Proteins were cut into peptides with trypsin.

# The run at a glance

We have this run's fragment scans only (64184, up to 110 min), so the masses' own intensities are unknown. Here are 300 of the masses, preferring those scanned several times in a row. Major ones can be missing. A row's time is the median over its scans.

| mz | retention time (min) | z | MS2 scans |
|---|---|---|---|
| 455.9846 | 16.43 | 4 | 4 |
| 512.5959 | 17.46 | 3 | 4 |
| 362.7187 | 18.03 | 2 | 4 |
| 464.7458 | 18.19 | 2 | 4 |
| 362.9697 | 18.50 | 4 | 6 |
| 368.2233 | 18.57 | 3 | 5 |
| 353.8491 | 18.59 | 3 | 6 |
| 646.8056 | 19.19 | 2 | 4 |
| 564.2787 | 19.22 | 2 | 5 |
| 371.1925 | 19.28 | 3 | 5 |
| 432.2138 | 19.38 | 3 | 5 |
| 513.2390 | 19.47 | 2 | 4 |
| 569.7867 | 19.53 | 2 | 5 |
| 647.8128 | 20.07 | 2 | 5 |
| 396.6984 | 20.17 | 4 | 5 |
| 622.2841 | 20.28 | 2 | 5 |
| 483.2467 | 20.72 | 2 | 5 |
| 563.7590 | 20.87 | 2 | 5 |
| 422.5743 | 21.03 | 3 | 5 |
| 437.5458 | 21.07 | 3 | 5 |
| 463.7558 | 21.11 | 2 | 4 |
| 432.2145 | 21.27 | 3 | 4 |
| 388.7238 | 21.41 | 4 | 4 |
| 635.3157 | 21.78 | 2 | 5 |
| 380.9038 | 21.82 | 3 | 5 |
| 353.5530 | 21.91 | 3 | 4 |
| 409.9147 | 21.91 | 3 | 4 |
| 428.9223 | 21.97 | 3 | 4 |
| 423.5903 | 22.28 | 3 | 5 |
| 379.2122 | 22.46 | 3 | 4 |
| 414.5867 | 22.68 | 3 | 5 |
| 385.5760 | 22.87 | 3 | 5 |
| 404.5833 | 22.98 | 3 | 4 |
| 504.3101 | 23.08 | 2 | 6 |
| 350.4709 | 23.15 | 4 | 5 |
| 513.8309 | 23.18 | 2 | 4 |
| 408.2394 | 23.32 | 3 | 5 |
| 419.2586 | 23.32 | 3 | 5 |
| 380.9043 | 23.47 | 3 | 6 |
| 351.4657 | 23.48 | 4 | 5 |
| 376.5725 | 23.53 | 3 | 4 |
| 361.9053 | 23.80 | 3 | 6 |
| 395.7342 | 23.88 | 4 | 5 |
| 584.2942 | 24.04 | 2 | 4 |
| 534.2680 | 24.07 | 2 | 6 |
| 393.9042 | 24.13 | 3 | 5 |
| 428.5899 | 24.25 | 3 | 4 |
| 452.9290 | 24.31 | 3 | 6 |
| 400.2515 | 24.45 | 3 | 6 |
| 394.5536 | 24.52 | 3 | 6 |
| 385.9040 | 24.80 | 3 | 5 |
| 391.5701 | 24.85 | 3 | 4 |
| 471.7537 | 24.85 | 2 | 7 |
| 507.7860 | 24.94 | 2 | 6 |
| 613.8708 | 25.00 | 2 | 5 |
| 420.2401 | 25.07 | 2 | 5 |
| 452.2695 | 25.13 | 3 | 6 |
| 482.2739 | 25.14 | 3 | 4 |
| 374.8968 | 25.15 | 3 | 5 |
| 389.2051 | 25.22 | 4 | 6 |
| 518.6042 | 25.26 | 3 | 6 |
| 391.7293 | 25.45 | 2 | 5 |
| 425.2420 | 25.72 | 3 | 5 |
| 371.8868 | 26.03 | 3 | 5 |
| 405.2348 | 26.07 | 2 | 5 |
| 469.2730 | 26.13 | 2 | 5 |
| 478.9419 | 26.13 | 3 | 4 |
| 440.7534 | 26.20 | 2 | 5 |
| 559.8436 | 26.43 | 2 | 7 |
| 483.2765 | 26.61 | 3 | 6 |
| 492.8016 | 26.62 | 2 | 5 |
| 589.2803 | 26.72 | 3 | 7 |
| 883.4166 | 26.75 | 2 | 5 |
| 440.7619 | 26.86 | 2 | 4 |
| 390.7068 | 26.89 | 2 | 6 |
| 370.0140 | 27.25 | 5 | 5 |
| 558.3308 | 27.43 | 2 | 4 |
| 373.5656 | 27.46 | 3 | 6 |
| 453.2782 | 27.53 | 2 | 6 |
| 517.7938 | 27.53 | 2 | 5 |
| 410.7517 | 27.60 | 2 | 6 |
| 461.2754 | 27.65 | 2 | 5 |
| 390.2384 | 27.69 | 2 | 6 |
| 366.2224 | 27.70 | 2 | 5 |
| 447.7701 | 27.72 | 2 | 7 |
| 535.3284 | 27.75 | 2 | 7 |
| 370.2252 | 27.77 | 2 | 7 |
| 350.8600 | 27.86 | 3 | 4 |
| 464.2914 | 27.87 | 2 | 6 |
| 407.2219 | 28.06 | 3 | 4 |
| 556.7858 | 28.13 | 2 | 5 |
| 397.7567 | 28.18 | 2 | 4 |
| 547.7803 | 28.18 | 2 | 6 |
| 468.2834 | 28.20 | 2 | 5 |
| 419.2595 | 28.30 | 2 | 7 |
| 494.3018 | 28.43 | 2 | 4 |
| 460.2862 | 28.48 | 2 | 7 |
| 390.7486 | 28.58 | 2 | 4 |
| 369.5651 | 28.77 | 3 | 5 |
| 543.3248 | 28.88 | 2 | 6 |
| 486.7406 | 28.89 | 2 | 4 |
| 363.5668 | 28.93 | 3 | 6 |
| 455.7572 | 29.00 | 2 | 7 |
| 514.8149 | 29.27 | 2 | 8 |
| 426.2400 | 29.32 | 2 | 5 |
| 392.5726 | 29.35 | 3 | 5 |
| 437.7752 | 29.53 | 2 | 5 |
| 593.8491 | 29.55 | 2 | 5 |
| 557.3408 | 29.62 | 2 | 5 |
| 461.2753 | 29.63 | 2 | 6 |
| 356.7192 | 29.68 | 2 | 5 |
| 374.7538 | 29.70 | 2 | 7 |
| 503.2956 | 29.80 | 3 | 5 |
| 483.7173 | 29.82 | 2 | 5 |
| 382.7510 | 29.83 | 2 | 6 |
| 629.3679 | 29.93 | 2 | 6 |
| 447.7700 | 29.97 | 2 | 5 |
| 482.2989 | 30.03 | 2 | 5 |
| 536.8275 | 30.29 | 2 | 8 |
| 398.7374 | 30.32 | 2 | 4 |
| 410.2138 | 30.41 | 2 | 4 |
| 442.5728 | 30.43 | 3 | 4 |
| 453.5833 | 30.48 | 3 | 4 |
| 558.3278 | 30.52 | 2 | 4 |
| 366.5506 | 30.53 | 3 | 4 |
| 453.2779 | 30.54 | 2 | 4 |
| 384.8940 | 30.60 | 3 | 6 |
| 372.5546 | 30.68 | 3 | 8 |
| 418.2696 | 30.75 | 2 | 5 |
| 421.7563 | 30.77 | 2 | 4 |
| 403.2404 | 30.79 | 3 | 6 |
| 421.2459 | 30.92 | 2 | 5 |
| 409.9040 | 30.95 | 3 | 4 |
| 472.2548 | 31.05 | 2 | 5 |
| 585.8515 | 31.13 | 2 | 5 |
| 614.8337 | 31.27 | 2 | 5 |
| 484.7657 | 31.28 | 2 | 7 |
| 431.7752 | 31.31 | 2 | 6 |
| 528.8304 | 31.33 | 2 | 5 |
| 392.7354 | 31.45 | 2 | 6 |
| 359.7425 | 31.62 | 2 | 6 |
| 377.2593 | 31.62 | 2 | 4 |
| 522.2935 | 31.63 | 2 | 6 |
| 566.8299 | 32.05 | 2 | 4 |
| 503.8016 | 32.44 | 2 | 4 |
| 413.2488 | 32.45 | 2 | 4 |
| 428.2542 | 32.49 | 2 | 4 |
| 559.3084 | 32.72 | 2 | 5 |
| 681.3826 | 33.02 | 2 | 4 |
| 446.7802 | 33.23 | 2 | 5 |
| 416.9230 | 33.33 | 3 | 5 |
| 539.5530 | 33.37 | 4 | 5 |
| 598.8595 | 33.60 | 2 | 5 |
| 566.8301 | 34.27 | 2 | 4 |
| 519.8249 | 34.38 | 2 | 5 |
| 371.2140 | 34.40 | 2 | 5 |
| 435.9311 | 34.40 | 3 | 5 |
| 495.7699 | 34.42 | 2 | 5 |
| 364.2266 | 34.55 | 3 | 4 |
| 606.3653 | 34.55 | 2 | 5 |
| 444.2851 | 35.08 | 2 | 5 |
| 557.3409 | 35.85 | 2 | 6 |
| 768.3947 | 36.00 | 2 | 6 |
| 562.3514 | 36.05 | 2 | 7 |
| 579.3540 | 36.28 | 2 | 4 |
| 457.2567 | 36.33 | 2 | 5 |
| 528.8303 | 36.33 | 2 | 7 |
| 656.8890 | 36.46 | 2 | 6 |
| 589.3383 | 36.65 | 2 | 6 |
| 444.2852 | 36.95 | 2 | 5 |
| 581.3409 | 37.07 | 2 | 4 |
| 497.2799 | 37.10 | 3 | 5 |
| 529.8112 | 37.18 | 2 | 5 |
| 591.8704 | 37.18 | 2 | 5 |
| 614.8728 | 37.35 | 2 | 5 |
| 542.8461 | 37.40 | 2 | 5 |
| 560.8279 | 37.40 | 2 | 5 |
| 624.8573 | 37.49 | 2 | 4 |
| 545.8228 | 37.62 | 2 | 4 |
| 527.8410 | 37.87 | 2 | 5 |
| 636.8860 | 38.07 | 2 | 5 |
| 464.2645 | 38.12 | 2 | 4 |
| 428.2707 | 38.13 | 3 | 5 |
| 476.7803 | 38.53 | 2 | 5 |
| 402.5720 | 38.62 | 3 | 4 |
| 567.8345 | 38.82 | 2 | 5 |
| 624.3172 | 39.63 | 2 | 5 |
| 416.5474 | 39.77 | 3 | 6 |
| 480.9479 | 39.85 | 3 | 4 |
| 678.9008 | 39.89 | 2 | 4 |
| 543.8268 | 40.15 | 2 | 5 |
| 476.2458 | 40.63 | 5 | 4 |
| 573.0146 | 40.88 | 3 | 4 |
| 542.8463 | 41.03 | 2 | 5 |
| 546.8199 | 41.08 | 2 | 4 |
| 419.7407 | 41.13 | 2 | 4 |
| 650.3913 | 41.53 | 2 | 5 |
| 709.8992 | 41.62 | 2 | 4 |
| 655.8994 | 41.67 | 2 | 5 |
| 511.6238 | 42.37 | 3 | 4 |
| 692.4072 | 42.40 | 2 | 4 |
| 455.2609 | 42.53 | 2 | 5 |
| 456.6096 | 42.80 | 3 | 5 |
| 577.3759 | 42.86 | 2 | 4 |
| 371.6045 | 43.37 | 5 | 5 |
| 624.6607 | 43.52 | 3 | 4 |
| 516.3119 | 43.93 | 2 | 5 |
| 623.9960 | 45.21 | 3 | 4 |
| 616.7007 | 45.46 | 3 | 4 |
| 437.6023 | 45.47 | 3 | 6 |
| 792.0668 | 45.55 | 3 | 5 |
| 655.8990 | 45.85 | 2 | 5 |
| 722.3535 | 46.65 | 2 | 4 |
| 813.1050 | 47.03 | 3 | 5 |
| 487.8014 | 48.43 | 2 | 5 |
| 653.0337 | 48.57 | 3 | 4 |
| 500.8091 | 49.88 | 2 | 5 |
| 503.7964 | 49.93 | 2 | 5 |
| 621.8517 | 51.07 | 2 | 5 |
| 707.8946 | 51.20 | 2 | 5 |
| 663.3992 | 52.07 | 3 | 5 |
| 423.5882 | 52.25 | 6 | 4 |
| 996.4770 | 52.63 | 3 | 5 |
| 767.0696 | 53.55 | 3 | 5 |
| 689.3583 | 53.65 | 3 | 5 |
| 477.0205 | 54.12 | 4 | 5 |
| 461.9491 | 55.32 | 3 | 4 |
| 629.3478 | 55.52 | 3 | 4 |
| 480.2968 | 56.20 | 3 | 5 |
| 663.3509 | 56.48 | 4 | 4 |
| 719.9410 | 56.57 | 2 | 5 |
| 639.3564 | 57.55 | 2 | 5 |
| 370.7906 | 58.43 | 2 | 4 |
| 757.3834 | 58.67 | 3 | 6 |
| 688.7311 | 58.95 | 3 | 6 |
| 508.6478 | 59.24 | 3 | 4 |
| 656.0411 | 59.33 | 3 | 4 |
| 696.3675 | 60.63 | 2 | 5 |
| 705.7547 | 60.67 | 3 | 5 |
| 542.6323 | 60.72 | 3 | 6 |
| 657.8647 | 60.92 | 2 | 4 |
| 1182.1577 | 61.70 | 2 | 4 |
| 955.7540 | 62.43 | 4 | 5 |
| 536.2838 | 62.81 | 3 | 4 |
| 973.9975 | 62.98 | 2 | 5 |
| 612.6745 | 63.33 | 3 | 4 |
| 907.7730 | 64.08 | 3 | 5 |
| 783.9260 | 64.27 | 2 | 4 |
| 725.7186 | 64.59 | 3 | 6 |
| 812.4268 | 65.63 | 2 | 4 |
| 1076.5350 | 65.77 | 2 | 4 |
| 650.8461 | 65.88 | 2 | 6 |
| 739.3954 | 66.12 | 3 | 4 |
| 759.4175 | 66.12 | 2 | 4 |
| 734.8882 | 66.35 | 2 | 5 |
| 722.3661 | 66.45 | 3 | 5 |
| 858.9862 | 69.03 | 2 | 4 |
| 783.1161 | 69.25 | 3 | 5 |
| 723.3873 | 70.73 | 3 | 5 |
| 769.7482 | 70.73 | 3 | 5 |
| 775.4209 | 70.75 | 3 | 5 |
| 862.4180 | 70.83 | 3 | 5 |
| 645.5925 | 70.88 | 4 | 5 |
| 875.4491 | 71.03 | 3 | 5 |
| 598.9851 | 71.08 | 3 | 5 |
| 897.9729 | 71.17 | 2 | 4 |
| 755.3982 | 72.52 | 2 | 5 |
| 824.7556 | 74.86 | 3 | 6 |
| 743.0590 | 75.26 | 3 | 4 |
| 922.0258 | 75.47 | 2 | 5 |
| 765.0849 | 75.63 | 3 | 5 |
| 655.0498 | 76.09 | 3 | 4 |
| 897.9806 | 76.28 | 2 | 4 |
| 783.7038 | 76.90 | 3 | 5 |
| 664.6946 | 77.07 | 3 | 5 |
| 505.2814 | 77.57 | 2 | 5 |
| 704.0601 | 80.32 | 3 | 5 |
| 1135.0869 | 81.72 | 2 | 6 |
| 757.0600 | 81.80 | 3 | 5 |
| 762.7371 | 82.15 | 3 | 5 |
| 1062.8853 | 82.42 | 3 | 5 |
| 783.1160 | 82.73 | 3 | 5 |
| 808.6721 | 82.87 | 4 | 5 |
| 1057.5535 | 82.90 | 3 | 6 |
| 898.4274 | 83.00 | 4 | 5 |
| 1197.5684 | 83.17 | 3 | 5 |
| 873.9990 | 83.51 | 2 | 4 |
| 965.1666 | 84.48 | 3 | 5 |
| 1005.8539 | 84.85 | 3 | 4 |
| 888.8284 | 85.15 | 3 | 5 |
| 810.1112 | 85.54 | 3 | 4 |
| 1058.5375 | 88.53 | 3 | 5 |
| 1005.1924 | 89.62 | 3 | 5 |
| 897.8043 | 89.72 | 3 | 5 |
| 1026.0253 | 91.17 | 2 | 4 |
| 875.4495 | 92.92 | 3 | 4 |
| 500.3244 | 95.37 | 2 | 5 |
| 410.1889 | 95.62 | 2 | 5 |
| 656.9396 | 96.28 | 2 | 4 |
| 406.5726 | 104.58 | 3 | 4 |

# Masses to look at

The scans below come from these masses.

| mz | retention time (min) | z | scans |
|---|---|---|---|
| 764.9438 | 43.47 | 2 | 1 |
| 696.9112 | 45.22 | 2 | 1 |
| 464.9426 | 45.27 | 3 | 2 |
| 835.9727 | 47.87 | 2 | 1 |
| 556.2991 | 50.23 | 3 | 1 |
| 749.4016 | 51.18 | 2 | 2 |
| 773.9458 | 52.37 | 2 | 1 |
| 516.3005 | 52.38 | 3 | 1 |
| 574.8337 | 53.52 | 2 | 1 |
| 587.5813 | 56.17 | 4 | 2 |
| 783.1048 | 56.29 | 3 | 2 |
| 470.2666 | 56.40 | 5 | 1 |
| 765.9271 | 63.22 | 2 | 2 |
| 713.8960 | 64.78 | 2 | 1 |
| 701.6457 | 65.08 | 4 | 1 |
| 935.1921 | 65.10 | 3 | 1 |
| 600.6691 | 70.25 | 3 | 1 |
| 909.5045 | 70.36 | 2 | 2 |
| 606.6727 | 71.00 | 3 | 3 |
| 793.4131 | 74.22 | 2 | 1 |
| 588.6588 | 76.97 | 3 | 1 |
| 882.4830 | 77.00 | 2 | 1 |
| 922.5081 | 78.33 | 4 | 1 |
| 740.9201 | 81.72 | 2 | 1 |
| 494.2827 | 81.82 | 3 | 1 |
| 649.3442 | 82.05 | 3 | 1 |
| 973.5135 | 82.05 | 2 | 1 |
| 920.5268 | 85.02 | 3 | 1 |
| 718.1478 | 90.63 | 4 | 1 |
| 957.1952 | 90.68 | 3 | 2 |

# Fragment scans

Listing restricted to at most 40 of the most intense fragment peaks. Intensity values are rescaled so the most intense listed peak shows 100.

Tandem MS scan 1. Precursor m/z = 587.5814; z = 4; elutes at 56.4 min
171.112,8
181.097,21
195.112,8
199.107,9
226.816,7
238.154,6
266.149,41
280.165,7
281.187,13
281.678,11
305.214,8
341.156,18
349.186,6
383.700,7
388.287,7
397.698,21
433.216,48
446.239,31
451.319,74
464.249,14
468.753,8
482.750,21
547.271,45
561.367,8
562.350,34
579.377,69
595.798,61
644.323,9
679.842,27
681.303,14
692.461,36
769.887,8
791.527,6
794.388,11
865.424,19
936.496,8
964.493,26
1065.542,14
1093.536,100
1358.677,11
Peptide: TGNRHDLAVEPPAPTVLQK(tmtpro) (confidence 0.99)
Peak assignments: int. AV at 171.112; int. PT-H2O at 181.097; int. PP at 195.112; int. PT at 199.107; int. PPA at 266.149; y2-NH3^2 at 281.678; intact tag at 305.214; b6^2 at 341.156; b7^2 at 397.698; b8^2 at 433.216; y1 at 451.319; int. PPAPT at 464.249; b9^2 at 482.750; b10^2 at 547.271; y2-H2O at 561.367; y2-NH3 at 562.350; y2 at 579.377; b11^2 at 595.798; b12^2 at 644.323; b13^2 at 679.842; b6 at 681.303; y3 at 692.461; b15-H2O^2 at 769.887; y4 at 791.527; b7 at 794.388; b8 at 865.424; a9 at 936.496; b9 at 964.493; a10 at 1065.542; b10 at 1093.536; b13 at 1358.677

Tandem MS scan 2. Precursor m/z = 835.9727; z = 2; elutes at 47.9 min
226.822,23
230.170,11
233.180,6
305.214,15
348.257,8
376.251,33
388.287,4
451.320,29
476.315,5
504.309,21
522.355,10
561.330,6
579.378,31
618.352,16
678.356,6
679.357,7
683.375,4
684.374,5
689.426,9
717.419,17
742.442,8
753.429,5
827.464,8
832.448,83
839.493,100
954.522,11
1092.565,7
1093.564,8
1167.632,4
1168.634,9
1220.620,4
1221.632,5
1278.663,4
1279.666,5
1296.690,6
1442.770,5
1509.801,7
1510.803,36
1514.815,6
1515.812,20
Peptide: (tmtpro)-AQGGVDPYGAK(tmtpro) (confidence 0.99)
Peak assignments: intact tag at 305.214; a1 at 348.257; b1 at 376.251; y1 at 451.320; a2 at 476.315; b2 at 504.309; y2 at 522.355; b3 at 561.330; y3 at 579.378; b4 at 618.352; a5 at 689.426; b5 at 717.419; y4 at 742.442; prec-NH3^2 at 827.464; b6 at 832.448; y5 at 839.493; y6 at 954.522; b8 at 1092.565; b8 iso1 at 1093.564; y9 at 1167.632; b10 at 1220.620; b10 iso1 at 1221.632; y10-NH3 at 1278.663; y10-NH3 iso1 at 1279.666

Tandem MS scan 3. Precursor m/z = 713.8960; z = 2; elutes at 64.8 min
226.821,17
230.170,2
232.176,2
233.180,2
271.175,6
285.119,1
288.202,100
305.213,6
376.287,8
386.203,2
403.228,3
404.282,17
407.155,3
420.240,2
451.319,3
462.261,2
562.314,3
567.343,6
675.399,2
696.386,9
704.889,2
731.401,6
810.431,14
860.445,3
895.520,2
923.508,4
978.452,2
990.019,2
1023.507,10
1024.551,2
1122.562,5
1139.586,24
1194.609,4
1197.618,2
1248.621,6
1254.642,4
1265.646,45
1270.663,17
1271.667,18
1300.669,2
Peptide: (tmtpro)-VYENLTDIR (confidence 0.99)
Peak assignments: y2-NH3 at 271.175; y2 at 288.202; intact tag at 305.213; a1 at 376.287; y3-NH3 at 386.203; y3 at 403.228; b1 at 404.282; int. YEN at 407.155; b2 at 567.343; b3 at 696.386; prec-H2O^2 at 704.889; y6 at 731.401; b4 at 810.431; y7 at 860.445; a5 at 895.520; b5 at 923.508; y8 at 1023.507; b6 at 1024.551; b7-NH3 at 1122.562; b7 at 1139.586

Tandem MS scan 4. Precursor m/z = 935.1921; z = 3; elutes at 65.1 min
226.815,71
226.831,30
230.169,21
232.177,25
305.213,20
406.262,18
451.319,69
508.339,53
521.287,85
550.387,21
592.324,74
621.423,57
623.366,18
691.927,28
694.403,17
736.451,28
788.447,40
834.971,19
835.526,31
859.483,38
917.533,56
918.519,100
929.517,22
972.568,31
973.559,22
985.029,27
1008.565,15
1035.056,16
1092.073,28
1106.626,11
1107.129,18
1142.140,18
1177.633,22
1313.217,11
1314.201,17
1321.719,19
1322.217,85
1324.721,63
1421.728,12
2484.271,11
Peptide: (tmtpro)-TDAPVALYGNDK(tmtpro)DVDAVK(tmtpro) (confidence 0.99)
Peak assignments: intact tag at 305.213; b1 at 406.262; y1 at 451.319; b2 at 521.287; y2 at 550.387; b3 at 592.324; y3 at 621.423; y7^2 at 691.927; y4 at 736.451; b5 at 788.447; y10^2 at 834.971; y5 at 835.526; b6 at 859.483; prec-NH3^3 at 929.517; b7 at 972.568; b13^2 at 985.029; y13^2 at 1008.565; b15^2 at 1092.073; y15^2 at 1106.626; y15^2 iso1 at 1107.129; y16^2 at 1142.140; b11 at 1421.728

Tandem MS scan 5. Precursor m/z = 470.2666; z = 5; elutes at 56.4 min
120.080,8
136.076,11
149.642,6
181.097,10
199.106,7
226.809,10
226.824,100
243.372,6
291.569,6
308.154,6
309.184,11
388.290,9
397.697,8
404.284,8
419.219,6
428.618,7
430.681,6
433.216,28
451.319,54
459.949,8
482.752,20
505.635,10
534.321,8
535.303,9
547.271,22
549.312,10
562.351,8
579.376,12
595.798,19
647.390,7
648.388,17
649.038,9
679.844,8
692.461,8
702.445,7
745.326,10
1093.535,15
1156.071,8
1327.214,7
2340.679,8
The same neutral mass as scan 1, at another charge and at about the same time. Shared peaks include scan 1's b9^2, b10, b10^2, b11^2, b13^2, y1, y2 and y3.
Peptide: TGNRHDLAVEPPAPTVLQK(tmtpro) (confidence 0.99)
Peak assignments: b7^2 at 397.697; b8^2 at 433.216; y1 at 451.319; b9^2 at 482.752; b10^2 at 547.271; y2-NH3 at 562.351; y2 at 579.376; b11^2 at 595.798; b13^2 at 679.844; y3 at 692.461; b10 at 1093.535

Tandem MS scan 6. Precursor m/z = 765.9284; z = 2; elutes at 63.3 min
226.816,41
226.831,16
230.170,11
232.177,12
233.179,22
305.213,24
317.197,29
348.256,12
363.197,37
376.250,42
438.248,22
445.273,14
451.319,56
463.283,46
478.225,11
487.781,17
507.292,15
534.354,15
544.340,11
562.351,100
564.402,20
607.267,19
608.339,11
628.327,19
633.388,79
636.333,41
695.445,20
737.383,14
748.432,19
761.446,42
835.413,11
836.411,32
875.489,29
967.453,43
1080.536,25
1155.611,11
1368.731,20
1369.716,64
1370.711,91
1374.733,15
Peptide: (tmtpro)-AMEEAMIK(tmtpro) (confidence 0.99)
Peak assignments: intact tag at 305.213; a1 at 348.256; b1 at 376.250; y1 at 451.319; b2 at 507.292; y2 at 564.402; a3 at 608.339; b3 at 636.333; y3 at 695.445; b5 at 836.411; b6 at 967.453; b7 at 1080.536; y7 at 1155.611

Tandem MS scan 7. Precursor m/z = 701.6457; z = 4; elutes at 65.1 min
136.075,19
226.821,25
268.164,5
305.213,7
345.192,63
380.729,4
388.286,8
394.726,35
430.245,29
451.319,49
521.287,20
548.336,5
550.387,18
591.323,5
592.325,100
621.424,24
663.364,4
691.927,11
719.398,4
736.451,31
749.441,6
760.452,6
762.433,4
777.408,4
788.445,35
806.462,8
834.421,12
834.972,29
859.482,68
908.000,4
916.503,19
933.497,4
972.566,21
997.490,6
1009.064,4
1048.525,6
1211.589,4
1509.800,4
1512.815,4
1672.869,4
The same neutral mass as scan 4, at another charge and at about the same time. Recurring here: scan 4's b6, b7, y1, y2, y3, y4, y7^2 and y10^2.
Peptide: (tmtpro)-TDAPVALYGNDK(tmtpro)DVDAVK(tmtpro) (confidence 0.99)
Peak assignments: immonium Y at 136.075; int. APV at 268.164; intact tag at 305.213; y1 at 451.319; b2 at 521.287; int. DK(tmtpro) at 548.336; y2 at 550.387; b3 at 592.325; y3 at 621.424; int. DK(tmtpro)D at 663.364; y7^2 at 691.927; int. GNDK(tmtpro) at 719.398; y4 at 736.451; y8^2 at 749.441; a5 at 760.452; int. DK(tmtpro)DV at 762.433; int. NDK(tmtpro)D at 777.408; b5 at 788.445; y9^2 at 806.462; y10^2 at 834.972; b6 at 859.482; y11^2 at 916.503; b7 at 972.566

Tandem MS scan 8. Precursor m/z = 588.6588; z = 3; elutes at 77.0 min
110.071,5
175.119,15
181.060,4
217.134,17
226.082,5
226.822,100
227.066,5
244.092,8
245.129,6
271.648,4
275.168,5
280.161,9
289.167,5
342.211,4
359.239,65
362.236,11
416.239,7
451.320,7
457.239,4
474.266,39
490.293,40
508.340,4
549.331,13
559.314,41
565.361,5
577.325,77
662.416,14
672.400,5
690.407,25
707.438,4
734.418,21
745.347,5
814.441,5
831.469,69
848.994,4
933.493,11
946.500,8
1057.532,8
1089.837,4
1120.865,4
Peptide: (tmtpro)-GQSLQDPFLN(deam)ALR (confidence 0.99)
Peak assignments: y1 at 175.119; int. PF-CO at 217.134; int. QD at 244.092; int. PF at 245.129; y3-NH3 at 342.211; y3 at 359.239; b1 at 362.236; y7^2 at 416.239; y4-NH3 at 457.239; y4 at 474.266; b2 at 490.293; a3 at 549.331; b3-H2O at 559.314; b3 at 577.325; a4 at 662.416; b4-H2O at 672.400; b4 at 690.407; y6 at 734.418; y7-NH3 at 814.441; y7 at 831.469; b6 at 933.493; y8 at 946.500; y9-NH3 at 1057.532

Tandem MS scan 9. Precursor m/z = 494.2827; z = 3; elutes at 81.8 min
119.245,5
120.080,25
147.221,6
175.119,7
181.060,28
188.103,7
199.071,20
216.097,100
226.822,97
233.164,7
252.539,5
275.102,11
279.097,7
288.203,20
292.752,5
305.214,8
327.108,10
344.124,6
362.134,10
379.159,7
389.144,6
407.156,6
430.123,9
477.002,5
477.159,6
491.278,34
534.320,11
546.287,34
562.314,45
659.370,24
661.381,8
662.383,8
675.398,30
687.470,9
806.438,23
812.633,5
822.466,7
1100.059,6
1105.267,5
Peptide: (tmtpro)-ADAIFIEELR (confidence 0.99)
Peak assignments: immonium F at 120.080; y1 at 175.119; y2 at 288.203; intact tag at 305.214; b2 at 491.278; a3 at 534.320; y4 at 546.287; b3 at 562.314; y5 at 659.370; b4 at 675.398; y6 at 806.438; b5 at 822.466

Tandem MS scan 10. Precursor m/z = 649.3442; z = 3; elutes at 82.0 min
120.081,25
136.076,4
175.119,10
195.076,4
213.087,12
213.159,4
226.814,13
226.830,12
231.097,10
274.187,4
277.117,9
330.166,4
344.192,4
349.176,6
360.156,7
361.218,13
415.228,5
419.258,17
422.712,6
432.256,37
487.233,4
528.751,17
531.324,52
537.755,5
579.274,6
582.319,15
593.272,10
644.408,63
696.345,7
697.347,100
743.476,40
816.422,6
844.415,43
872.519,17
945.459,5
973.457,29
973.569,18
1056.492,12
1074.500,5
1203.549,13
Peptide: (tmtpro)-NYDFETEVLVASVR (confidence 0.99)
Peak assignments: immonium F at 120.081; immonium Y at 136.076; y1 at 175.119; int. ET-H2O at 213.087; int. VL at 213.159; int. ET at 231.097; y2 at 274.187; int. FE at 277.117; int. TEV at 330.166; y3-NH3 at 344.192; y3 at 361.218; y4-NH3 at 415.228; b1 at 419.258; y4 at 432.256; y5 at 531.324; b2 at 582.319; y6 at 644.408; b3 at 697.347; y7 at 743.476; a4 at 816.422; b4 at 844.415; y8 at 872.519; a5 at 945.459; b5 at 973.457; y9 at 973.569; b6-H2O at 1056.492; b6 at 1074.500; b7 at 1203.549

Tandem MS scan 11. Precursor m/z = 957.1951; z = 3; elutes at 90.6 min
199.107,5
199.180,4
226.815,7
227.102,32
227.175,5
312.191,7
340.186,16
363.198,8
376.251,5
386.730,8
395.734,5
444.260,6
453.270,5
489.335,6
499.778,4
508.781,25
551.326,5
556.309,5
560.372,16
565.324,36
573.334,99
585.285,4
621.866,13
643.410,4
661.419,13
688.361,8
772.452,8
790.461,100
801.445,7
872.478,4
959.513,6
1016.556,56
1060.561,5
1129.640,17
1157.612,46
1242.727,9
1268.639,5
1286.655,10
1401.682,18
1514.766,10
Peptide: (tmtpro)-ALATEPEILLLDEPTSALDPISTR (confidence 0.99)
Peak assignments: int. PT at 199.107; int. IL-CO at 199.180; int. EP at 227.102; int. IL at 227.175; int. PEI at 340.186; y3 at 363.198; b1 at 376.251; int. PEIL at 453.270; b2 at 489.335; y5-NH3 at 556.309; b3 at 560.372; y5 at 573.334; int. PTSALD at 585.285; b4-H2O at 643.410; b4 at 661.419; y6 at 688.361; b5-H2O at 772.452; b5 at 790.461; y7 at 801.445; y8 at 872.478; y9 at 959.513; b7 at 1016.556; y10 at 1060.561; b8 at 1129.640; y11 at 1157.612; b9 at 1242.727; y12-H2O at 1268.639; y12 at 1286.655; y13 at 1401.682; y14 at 1514.766

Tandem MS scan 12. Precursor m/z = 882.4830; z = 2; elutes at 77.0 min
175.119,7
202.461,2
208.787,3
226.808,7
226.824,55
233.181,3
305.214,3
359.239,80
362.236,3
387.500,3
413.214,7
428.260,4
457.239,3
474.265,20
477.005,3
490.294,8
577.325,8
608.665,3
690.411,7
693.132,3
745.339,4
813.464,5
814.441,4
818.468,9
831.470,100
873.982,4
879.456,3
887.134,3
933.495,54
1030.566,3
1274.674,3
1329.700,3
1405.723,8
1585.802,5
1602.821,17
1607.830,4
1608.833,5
The same neutral mass as scan 8, in a different charge state and at about the same time. Recurring here: that scan's b2, b3, b4, b6, y1, y3, y4 and y7.
Peptide: (tmtpro)-GQSLQDPFLN(deam)ALR (confidence 0.99)
Peak assignments: y1 at 175.119; intact tag at 305.214; y3 at 359.239; b1 at 362.236; y4-NH3 at 457.239; y4 at 474.265; b2 at 490.294; b3 at 577.325; b4 at 690.411; y7-NH3 at 814.441; b5 at 818.468; y7 at 831.470; b6 at 933.495; y11 at 1274.674; b10 at 1405.723

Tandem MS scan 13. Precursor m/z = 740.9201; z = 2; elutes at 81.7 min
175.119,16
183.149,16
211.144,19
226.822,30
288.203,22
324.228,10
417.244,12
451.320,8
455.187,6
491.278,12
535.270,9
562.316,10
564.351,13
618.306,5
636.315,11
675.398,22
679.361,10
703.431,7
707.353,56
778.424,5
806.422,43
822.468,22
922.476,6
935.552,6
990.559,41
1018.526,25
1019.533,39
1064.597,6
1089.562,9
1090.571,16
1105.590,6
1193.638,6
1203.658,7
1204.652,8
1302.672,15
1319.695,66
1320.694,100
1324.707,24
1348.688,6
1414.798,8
Same neutral mass as scan 9, in a different charge state and at about the same time. Shared peaks include that scan's b2, b3, b4, b5, y1 and y2.
Peptide: (tmtpro)-ADAIFIEELR (confidence 0.99)
Peak assignments: y1 at 175.119; y2 at 288.203; y3 at 417.244; b2 at 491.278; b3 at 562.316; b4 at 675.398; b5 at 822.468; b6 at 935.552; y8 at 990.559; b7 at 1064.597; y9 at 1105.590; b8 at 1193.638
Further peaks fit a co-eluting peptide: (tmtpro)-DDTAVPLLAPNQDIYLR, charge 3, m/z 740.07; its peaks: b2 at 535.270; y4 at 564.351; b3 at 636.315; b4 at 707.353; b5 at 806.422; y8 at 1018.526; y9 at 1089.562

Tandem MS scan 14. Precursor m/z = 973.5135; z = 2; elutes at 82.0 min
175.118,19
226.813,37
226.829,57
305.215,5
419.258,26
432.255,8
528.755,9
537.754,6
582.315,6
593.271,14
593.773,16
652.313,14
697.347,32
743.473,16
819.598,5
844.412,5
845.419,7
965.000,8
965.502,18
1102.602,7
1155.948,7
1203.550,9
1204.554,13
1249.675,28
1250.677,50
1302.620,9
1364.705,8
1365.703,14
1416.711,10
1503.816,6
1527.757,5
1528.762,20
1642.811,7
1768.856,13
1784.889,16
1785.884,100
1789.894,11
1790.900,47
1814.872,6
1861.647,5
The same neutral mass as scan 10, in a different charge state and at about the same time. Recurring here: scan 10's b1, b2, b3, b4, b7, y1, y4 and y7.
Peptide: (tmtpro)-NYDFETEVLVASVR (confidence 0.99)
Peak assignments: y1 at 175.118; intact tag at 305.215; b1 at 419.258; y4 at 432.255; b2 at 582.315; b3 at 697.347; y7 at 743.473; b4 at 844.412; prec-NH3^2 at 965.000; prec-NH3^2 iso1 at 965.502; y10 at 1102.602; b7 at 1203.550; b7 iso1 at 1204.554; y11 at 1249.675; b8 at 1302.620; y12 at 1364.705; y13 at 1527.757

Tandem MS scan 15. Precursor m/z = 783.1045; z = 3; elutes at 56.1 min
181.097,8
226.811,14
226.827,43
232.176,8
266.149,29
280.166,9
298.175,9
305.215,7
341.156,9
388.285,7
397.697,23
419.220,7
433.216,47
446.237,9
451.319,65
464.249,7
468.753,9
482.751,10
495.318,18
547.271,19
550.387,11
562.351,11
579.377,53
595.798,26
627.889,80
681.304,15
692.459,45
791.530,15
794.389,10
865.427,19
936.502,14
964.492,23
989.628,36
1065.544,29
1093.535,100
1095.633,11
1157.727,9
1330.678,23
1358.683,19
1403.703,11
The same neutral mass as scan 1, at another charge and at about the same time. Recurring here: scan 1's b10, b10^2, b11^2, b13, y1, y2, y3 and y4.
Peptide: TGNRHDLAVEPPAPTVLQK(tmtpro) (confidence 0.99)
Peak assignments: int. PPA at 266.149; int. PTV-H2O at 280.166; int. PTV at 298.175; intact tag at 305.215; b6^2 at 341.156; b7^2 at 397.697; b8^2 at 433.216; y1 at 451.319; int. PPAPT at 464.249; b9^2 at 482.751; y6^2 at 495.318; b10^2 at 547.271; y2-NH3 at 562.351; y2 at 579.377; b11^2 at 595.798; y9^2 at 627.889; b6 at 681.304; y3 at 692.459; y4 at 791.530; b7 at 794.389; b8 at 865.427; a9 at 936.502; b9 at 964.492; y6 at 989.628; a10 at 1065.544; b10 at 1093.535; y8 at 1157.727; a13 at 1330.678; b13 at 1358.683

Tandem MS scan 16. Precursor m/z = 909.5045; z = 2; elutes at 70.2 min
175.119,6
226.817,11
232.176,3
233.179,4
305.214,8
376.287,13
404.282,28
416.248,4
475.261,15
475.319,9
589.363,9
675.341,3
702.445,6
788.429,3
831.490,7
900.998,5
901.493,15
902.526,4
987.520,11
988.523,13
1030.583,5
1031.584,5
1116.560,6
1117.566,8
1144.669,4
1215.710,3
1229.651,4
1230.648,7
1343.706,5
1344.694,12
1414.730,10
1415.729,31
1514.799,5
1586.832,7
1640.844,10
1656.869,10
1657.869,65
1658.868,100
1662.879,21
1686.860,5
Peptide: (tmtpro)-VANLEAQLAEAQTR (confidence 0.99)
Peak assignments: y1 at 175.119; intact tag at 305.214; a1 at 376.287; b1 at 404.282; y4 at 475.261; b2 at 475.319; b3 at 589.363; y6 at 675.341; b4 at 702.445; y7 at 788.429; b5 at 831.490; prec-NH3^2 at 900.998; b6 at 902.526; y9 at 987.520; y9 iso1 at 988.523; b7 at 1030.583; b7 iso1 at 1031.584; y10 at 1116.560; y11 at 1229.651; y13 at 1414.730

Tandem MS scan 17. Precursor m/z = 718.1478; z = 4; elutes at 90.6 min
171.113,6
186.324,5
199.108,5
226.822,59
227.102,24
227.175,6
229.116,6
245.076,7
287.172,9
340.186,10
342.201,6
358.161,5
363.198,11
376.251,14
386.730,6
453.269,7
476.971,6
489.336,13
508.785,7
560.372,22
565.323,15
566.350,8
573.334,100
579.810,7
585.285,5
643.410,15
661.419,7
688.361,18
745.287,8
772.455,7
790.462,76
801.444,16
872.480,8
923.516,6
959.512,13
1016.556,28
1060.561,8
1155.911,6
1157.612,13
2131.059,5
Same neutral mass as scan 11, at another charge and at about the same time. Recurring here: scan 11's y3, y5, y6, y7, y8, y9, y10 and y11.
Peptide: (tmtpro)-ALATEPEILLLDEPTSALDPISTR (confidence 0.99)
Peak assignments: int. PT-CO at 171.113; int. PT at 199.108; int. EP at 227.102; int. IL at 227.175; int. LD at 229.116; int. DE at 245.076; y5^2 at 287.172; int. PEI at 340.186; int. LLD at 342.201; int. LDE at 358.161; y3 at 363.198; b1 at 376.251; int. PEIL at 453.269; b2 at 489.336; b3 at 560.372; int. PEILL at 566.350; y5 at 573.334; int. PTSALD at 585.285; b4-H2O at 643.410; b4 at 661.419; y6 at 688.361; b5-H2O at 772.455; b5 at 790.462; y7 at 801.444; y8 at 872.480; y9 at 959.512; b7 at 1016.556; y10 at 1060.561; y11 at 1157.612

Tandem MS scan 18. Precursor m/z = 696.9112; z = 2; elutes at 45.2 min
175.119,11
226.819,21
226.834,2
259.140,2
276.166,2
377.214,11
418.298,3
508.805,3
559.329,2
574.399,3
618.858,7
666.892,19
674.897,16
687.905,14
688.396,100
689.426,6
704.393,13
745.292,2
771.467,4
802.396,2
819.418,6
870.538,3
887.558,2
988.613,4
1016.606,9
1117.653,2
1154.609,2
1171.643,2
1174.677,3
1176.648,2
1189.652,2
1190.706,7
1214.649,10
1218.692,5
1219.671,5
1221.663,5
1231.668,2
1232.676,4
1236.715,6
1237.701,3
Peptide: (tmtpro)-IRDVVETTR (confidence 0.99)
Peak assignments: y1 at 175.119; y2-NH3 at 259.140; y2 at 276.166; y3 at 377.214; b1 at 418.298; b6^2 at 508.805; b7^2 at 559.329; b2 at 574.399; prec-H2O^2 at 687.905; prec-NH3^2 at 688.396; b3 at 689.426; y6 at 704.393; b4-NH3 at 771.467; y7-NH3 at 802.396; y7 at 819.418; b5-NH3 at 870.538; b5 at 887.558; a6 at 988.613; b6 at 1016.606; b7 at 1117.653; a8 at 1190.706; b8 at 1218.692

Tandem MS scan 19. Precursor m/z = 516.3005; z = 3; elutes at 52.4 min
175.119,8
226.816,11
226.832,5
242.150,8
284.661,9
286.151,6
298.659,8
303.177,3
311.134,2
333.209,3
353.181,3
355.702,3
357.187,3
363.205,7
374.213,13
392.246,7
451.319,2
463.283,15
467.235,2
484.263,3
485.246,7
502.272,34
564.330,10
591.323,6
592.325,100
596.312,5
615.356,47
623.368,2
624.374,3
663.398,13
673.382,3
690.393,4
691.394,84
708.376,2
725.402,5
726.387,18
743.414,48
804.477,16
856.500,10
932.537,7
Peptide: (tmtpro)-SAEVIQIQAQR (confidence 0.99)
Peak assignments: y1 at 175.119; int. IQ at 242.150; y2-NH3 at 286.151; y2 at 303.177; y3-NH3 at 357.187; y3 at 374.213; b1 at 392.246; b2 at 463.283; y4-H2O at 484.263; y4-NH3 at 485.246; y4 at 502.272; a3 at 564.330; b3 at 592.325; y5 at 615.356; a4 at 663.398; b4-H2O at 673.382; b4 at 691.394; y6-NH3 at 726.387; y6 at 743.414; b5 at 804.477; y7 at 856.500; b6 at 932.537

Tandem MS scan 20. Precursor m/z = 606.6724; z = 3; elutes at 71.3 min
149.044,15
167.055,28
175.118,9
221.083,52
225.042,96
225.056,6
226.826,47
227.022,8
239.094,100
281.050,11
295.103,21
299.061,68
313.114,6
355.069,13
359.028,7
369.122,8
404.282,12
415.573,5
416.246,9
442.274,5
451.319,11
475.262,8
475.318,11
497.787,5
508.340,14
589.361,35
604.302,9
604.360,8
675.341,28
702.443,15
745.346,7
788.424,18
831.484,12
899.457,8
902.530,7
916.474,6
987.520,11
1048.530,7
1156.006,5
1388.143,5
The same neutral mass as scan 16, in a different charge state. Shared peaks include that scan's b4, b5, b6, y1, y4, y6, y7 and y9.
Peptide: (tmtpro)-VANLEAQLAEAQTR (confidence 0.99)
Peak assignments: y1 at 175.118; b1 at 404.282; y4 at 475.262; b2 at 475.318; b3 at 589.361; y5 at 604.302; y6 at 675.341; b4 at 702.443; y7 at 788.424; b5 at 831.484; y8-NH3 at 899.457; b6 at 902.530; y8 at 916.474; y9 at 987.520

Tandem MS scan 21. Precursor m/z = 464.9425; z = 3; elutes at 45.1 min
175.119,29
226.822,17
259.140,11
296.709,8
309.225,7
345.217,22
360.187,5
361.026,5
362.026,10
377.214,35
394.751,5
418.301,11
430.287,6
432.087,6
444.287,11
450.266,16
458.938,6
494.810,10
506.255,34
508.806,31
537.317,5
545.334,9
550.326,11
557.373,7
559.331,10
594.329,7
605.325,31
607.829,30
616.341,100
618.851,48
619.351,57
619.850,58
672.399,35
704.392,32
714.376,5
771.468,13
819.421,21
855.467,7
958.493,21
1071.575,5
Same neutral mass as scan 18, in a different charge state and at about the same time. The peaks in common include that scan's b1, b6^2, b7^2, y1, y3, y6 and y7.
Peptide: (tmtpro)-IRDVVETTR (confidence 0.99)
Peak assignments: y1 at 175.119; y2-NH3 at 259.140; b3^2 at 345.217; y3-NH3 at 360.187; y3 at 377.214; b4^2 at 394.751; b1 at 418.301; b5^2 at 444.287; prec-H2O^3 at 458.938; y4 at 506.255; b6^2 at 508.806; b7-H2O^2 at 550.326; b2-NH3 at 557.373; b7^2 at 559.331; y5 at 605.325; b3-NH3 at 672.399; y6 at 704.392; b4-NH3 at 771.468; y7 at 819.421; y8-NH3 at 958.493

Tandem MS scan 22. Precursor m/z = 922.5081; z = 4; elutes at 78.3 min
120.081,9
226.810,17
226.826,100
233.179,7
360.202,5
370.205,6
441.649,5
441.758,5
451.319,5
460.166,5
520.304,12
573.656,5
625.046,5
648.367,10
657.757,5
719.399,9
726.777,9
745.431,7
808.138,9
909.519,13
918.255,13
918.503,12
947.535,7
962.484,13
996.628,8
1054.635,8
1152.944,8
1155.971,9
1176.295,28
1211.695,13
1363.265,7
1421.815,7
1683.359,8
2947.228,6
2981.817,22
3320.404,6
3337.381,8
Peptide: (tmtpro)-SQQAQDGFVEDADLEK(tmtpro)LQELNLK(tmtpro)R (confidence 0.90)
Peak assignments: immonium F at 120.081; b2 at 520.304; b3 at 648.367; b4 at 719.399; y13^3 at 726.777; y15^3 at 808.138; prec-NH3^4 at 918.255; prec-NH3^4 iso1 at 918.503; y19^3 at 947.535; b6 at 962.484; y11^2 at 996.628; y15^2 at 1211.695; y18^2 at 1363.265

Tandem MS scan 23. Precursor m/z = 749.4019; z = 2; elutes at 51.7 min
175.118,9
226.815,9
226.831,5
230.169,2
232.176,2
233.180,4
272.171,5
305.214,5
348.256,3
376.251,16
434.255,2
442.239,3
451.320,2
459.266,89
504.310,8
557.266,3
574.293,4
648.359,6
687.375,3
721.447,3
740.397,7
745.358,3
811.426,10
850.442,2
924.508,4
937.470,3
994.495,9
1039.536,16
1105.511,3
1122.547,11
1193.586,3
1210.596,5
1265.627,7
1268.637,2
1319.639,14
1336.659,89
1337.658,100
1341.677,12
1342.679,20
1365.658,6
Peptide: (tmtpro)-AQGSYLN(deam)GGGLR (confidence 0.99)
Peak assignments: y1 at 175.118; intact tag at 305.214; a1 at 348.256; b1 at 376.251; y5-NH3 at 442.239; y5 at 459.266; b2 at 504.310; y6-NH3 at 557.266; y6 at 574.293; b4 at 648.359; y7 at 687.375; prec-H2O^2 at 740.397; b5 at 811.426; y8 at 850.442; b6 at 924.508; y9 at 937.470; y10 at 994.495; b7 at 1039.536; y11 at 1122.547; b10 at 1210.596

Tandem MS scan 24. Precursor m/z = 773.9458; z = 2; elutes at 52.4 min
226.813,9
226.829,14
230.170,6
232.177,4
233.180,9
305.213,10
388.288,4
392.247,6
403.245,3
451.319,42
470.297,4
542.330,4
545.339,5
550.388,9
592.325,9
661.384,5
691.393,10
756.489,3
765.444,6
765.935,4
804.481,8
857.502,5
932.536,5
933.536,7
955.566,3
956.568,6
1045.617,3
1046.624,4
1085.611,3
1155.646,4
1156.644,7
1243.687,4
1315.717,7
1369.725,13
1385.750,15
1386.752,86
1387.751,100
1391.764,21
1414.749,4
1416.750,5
The same neutral mass as scan 19, in a different charge state and at about the same time. Recurring here: scan 19's b1, b3, b4, b5 and b6.
Peptide: (tmtpro)-SAEVIQIQAQR (confidence 0.90)
Peak assignments: intact tag at 305.213; b1 at 392.247; b3 at 592.325; b4 at 691.393; b5 at 804.481; b6 at 932.536; y8 at 955.566; b7 at 1045.617; b7 iso1 at 1046.624; y10 at 1155.646; b8-NH3 at 1156.644

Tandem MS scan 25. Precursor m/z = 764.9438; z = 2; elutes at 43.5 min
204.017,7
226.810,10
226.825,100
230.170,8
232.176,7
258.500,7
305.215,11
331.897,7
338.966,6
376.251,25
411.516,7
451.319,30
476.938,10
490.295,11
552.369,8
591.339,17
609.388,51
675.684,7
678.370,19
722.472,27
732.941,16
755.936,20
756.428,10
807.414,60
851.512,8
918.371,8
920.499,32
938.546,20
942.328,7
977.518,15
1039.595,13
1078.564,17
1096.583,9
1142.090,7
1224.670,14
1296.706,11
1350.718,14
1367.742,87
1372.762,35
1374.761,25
Peptide: (tmtpro)-ANTSEIGTK(tmtpro) (confidence 0.99)
Peak assignments: intact tag at 305.215; b1 at 376.251; y1 at 451.319; b2 at 490.295; y2 at 552.369; b3 at 591.339; y3 at 609.388; b4 at 678.370; y4 at 722.472; prec-H2O^2 at 755.936; prec-NH3^2 at 756.428; b5 at 807.414; y5 at 851.512; b6 at 920.499; y6 at 938.546; b7 at 977.518; y7 at 1039.595; b8 at 1078.564

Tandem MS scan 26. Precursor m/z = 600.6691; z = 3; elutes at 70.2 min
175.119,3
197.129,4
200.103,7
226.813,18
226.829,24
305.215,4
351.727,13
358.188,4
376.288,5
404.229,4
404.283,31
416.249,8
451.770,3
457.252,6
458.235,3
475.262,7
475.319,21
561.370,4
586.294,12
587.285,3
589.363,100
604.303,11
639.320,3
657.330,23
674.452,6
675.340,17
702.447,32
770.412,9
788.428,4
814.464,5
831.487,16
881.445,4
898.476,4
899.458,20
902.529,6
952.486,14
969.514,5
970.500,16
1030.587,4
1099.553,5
Peptide: no peptide assigned

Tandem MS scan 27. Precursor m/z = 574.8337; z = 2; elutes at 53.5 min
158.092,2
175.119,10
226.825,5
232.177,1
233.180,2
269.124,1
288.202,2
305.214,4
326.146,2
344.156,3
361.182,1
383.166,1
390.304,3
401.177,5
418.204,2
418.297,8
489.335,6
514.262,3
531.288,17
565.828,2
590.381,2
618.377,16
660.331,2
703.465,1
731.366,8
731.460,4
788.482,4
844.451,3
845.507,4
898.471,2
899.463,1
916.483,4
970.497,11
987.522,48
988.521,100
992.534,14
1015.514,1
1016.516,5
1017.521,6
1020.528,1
Peptide: (tmtpro)-LAELGGER (confidence 0.99)
Peak assignments: y1-NH3 at 158.092; y1 at 175.119; intact tag at 305.214; y3-NH3 at 344.156; y3 at 361.182; a1 at 390.304; y4-NH3 at 401.177; y4 at 418.204; b1 at 418.297; b2 at 489.335; y5-NH3 at 514.262; y5 at 531.288; prec-H2O^2 at 565.828; a3 at 590.381; b3 at 618.377; y6 at 660.331; a4 at 703.465; y7 at 731.366; b4 at 731.460; b5 at 788.482; b6 at 845.507

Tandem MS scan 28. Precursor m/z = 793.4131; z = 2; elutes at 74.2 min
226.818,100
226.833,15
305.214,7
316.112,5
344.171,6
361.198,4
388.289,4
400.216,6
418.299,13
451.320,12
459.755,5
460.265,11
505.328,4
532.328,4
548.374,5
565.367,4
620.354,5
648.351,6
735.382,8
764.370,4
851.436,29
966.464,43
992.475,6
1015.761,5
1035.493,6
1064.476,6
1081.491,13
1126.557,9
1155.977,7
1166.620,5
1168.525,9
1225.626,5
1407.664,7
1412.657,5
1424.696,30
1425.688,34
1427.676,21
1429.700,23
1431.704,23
Peptide: (tmtpro)-LSN(deam)DVYEVWR (confidence 0.99)
Peak assignments: intact tag at 305.214; y2-NH3 at 344.171; y2 at 361.198; b1 at 418.299; y3 at 460.265; b2 at 505.328; b3 at 620.354; b4 at 735.382; y6 at 851.436; y7 at 966.464; y8-NH3 at 1064.476; y8 at 1081.491; b7 at 1126.557; y9 at 1168.525; b8 at 1225.626

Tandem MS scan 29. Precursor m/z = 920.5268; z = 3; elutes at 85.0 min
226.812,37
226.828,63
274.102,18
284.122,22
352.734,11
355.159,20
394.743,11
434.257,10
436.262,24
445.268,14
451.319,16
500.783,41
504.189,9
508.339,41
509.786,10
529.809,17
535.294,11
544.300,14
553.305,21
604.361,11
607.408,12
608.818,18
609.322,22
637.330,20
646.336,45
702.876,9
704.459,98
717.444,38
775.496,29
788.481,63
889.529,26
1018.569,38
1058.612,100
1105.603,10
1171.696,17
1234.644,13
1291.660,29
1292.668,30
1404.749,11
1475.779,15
Peptide: (tmtpro)-ELGLATESEGIAILPADAPVGK(tmtpro) (confidence 0.99)
Peak assignments: int. SEG at 274.102; int. PAD at 284.122; y4^2 at 352.734; int. PADA at 355.159; b1 at 434.257; y1 at 451.319; y2 at 508.339; y8^2 at 529.809; b3 at 604.361; y3 at 607.408; y4 at 704.459; b4 at 717.444; y5 at 775.496; b5 at 788.481; b6 at 889.529; b7 at 1018.569; y8 at 1058.612; b8 at 1105.603; y9 at 1171.696; b9 at 1234.644; b10 at 1291.660; b10 iso1 at 1292.668; b11 at 1404.749; b12 at 1475.779

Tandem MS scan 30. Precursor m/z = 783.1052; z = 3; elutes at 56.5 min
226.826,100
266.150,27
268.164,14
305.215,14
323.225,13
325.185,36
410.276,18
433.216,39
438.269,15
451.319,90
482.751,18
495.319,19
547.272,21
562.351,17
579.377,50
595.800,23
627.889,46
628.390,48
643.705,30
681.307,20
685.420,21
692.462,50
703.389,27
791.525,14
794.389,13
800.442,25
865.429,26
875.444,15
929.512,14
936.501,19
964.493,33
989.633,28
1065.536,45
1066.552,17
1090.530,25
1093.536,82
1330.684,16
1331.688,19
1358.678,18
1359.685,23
Same precursor as scan 15 and at about the same time. The peaks in common include that scan's b13, y1, y2, y3, y4, y6, y6^2 and y9^2.
Peptide: TGNRHDLAVEPPAPTVLQK(tmtpro) (confidence 0.99)
Peak assignments: int. PPA at 266.150; intact tag at 305.215; b8^2 at 433.216; y1 at 451.319; b9^2 at 482.751; y6^2 at 495.319; b10^2 at 547.272; y2-NH3 at 562.351; y2 at 579.377; b11^2 at 595.800; y9^2 at 627.889; y9^2 iso1 at 628.390; b6 at 681.307; y3 at 692.462; y4 at 791.525; b7 at 794.389; b8 at 865.429; a9 at 936.501; b9 at 964.493; y6 at 989.633; a10 at 1065.536; b10 at 1093.536; a13 at 1330.684; a13 iso1 at 1331.688; b13 at 1358.678; b13 iso1 at 1359.685

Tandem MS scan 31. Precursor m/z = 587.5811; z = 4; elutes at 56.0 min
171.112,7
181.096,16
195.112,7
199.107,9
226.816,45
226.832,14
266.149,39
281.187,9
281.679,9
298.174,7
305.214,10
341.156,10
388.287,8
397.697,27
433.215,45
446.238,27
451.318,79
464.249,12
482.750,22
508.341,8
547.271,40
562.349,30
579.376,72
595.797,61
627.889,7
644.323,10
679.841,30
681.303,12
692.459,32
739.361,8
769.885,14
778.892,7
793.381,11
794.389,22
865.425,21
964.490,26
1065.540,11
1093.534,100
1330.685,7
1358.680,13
Same precursor as scan 1 and at about the same time. The peaks in common include that scan's b10^2, b11^2, b12^2, b13, b13^2, y1, y2 and y3.
Peptide: TGNRHDLAVEPPAPTVLQK(tmtpro) (confidence 0.99)
Peak assignments: int. AV at 171.112; int. PT-H2O at 181.096; int. PP at 195.112; int. PT at 199.107; int. PPA at 266.149; y2-NH3^2 at 281.679; int. PTV at 298.174; intact tag at 305.214; b6^2 at 341.156; b7^2 at 397.697; b8^2 at 433.215; y1 at 451.318; int. PPAPT at 464.249; b9^2 at 482.750; b10^2 at 547.271; y2-NH3 at 562.349; y2 at 579.376; b11^2 at 595.797; y9^2 at 627.889; b12^2 at 644.323; b13^2 at 679.841; b6 at 681.303; y3 at 692.459; b15-H2O^2 at 769.885; b15^2 at 778.892; b7 at 794.389; b8 at 865.425; b9 at 964.490; a10 at 1065.540; b10 at 1093.534; a13 at 1330.685; b13 at 1358.680

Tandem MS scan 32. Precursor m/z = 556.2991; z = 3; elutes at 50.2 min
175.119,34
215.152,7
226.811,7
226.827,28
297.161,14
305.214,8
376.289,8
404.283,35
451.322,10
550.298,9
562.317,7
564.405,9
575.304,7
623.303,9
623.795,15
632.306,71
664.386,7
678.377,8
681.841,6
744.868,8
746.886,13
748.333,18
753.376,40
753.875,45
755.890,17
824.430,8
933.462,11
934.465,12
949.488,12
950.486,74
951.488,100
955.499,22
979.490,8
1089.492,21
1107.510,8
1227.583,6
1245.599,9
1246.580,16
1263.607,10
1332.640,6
Peptide: (tmtpro)-VPSGGSLGDRFDR (confidence 0.75)
Peak assignments: y1 at 175.119; y4^2 at 297.161; intact tag at 305.214; a1 at 376.289; b1 at 404.283; prec-H2O^3 at 550.298; y4-H2O at 575.304; y12-H2O^2 at 623.303; y12-NH3^2 at 623.795; y12^2 at 632.306; b12^2 at 746.886; y6-NH3 at 748.333; y12-H2O at 1245.599; y12-NH3 at 1246.580; y12 at 1263.607

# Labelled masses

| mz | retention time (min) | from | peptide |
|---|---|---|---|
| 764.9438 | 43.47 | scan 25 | (tmtpro)-ANTSEIGTK(tmtpro) |
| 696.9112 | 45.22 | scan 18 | (tmtpro)-IRDVVETTR |
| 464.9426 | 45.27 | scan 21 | (tmtpro)-IRDVVETTR |
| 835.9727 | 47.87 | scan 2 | (tmtpro)-AQGGVDPYGAK(tmtpro) |
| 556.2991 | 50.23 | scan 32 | (tmtpro)-VPSGGSLGDRFDR (uncertain) |
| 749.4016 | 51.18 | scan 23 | (tmtpro)-AQGSYLN(deam)GGGLR |
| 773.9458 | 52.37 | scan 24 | (tmtpro)-SAEVIQIQAQR |
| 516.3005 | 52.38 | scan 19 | (tmtpro)-SAEVIQIQAQR |
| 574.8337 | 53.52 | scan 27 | (tmtpro)-LAELGGER |
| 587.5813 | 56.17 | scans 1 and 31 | TGNRHDLAVEPPAPTVLQK(tmtpro) |
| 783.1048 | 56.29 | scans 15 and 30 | TGNRHDLAVEPPAPTVLQK(tmtpro) |
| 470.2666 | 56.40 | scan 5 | TGNRHDLAVEPPAPTVLQK(tmtpro) |
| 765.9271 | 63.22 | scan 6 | (tmtpro)-AMEEAMIK(tmtpro) |
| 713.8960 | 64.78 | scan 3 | (tmtpro)-VYENLTDIR |
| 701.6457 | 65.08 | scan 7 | (tmtpro)-TDAPVALYGNDK(tmtpro)DVDAVK(tmtpro) |
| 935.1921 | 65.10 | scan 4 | (tmtpro)-TDAPVALYGNDK(tmtpro)DVDAVK(tmtpro) |
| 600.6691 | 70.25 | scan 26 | unknown |
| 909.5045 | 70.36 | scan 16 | (tmtpro)-VANLEAQLAEAQTR |
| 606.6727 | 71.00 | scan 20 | (tmtpro)-VANLEAQLAEAQTR |
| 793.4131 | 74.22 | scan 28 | (tmtpro)-LSN(deam)DVYEVWR |
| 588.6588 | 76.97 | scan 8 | (tmtpro)-GQSLQDPFLN(deam)ALR |
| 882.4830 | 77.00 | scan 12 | (tmtpro)-GQSLQDPFLN(deam)ALR |
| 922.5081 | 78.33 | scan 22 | (tmtpro)-SQQAQDGFVEDADLEK(tmtpro)LQELNLK(tmtpro)R |
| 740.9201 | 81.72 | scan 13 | (tmtpro)-ADAIFIEELR |
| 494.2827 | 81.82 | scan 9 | (tmtpro)-ADAIFIEELR |
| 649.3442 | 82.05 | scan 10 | (tmtpro)-NYDFETEVLVASVR |
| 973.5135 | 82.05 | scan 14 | (tmtpro)-NYDFETEVLVASVR |
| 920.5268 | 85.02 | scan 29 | (tmtpro)-ELGLATESEGIAILPADAPVGK(tmtpro) |
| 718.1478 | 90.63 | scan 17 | (tmtpro)-ALATEPEILLLDEPTSALDPISTR |
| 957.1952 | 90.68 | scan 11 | (tmtpro)-ALATEPEILLLDEPTSALDPISTR |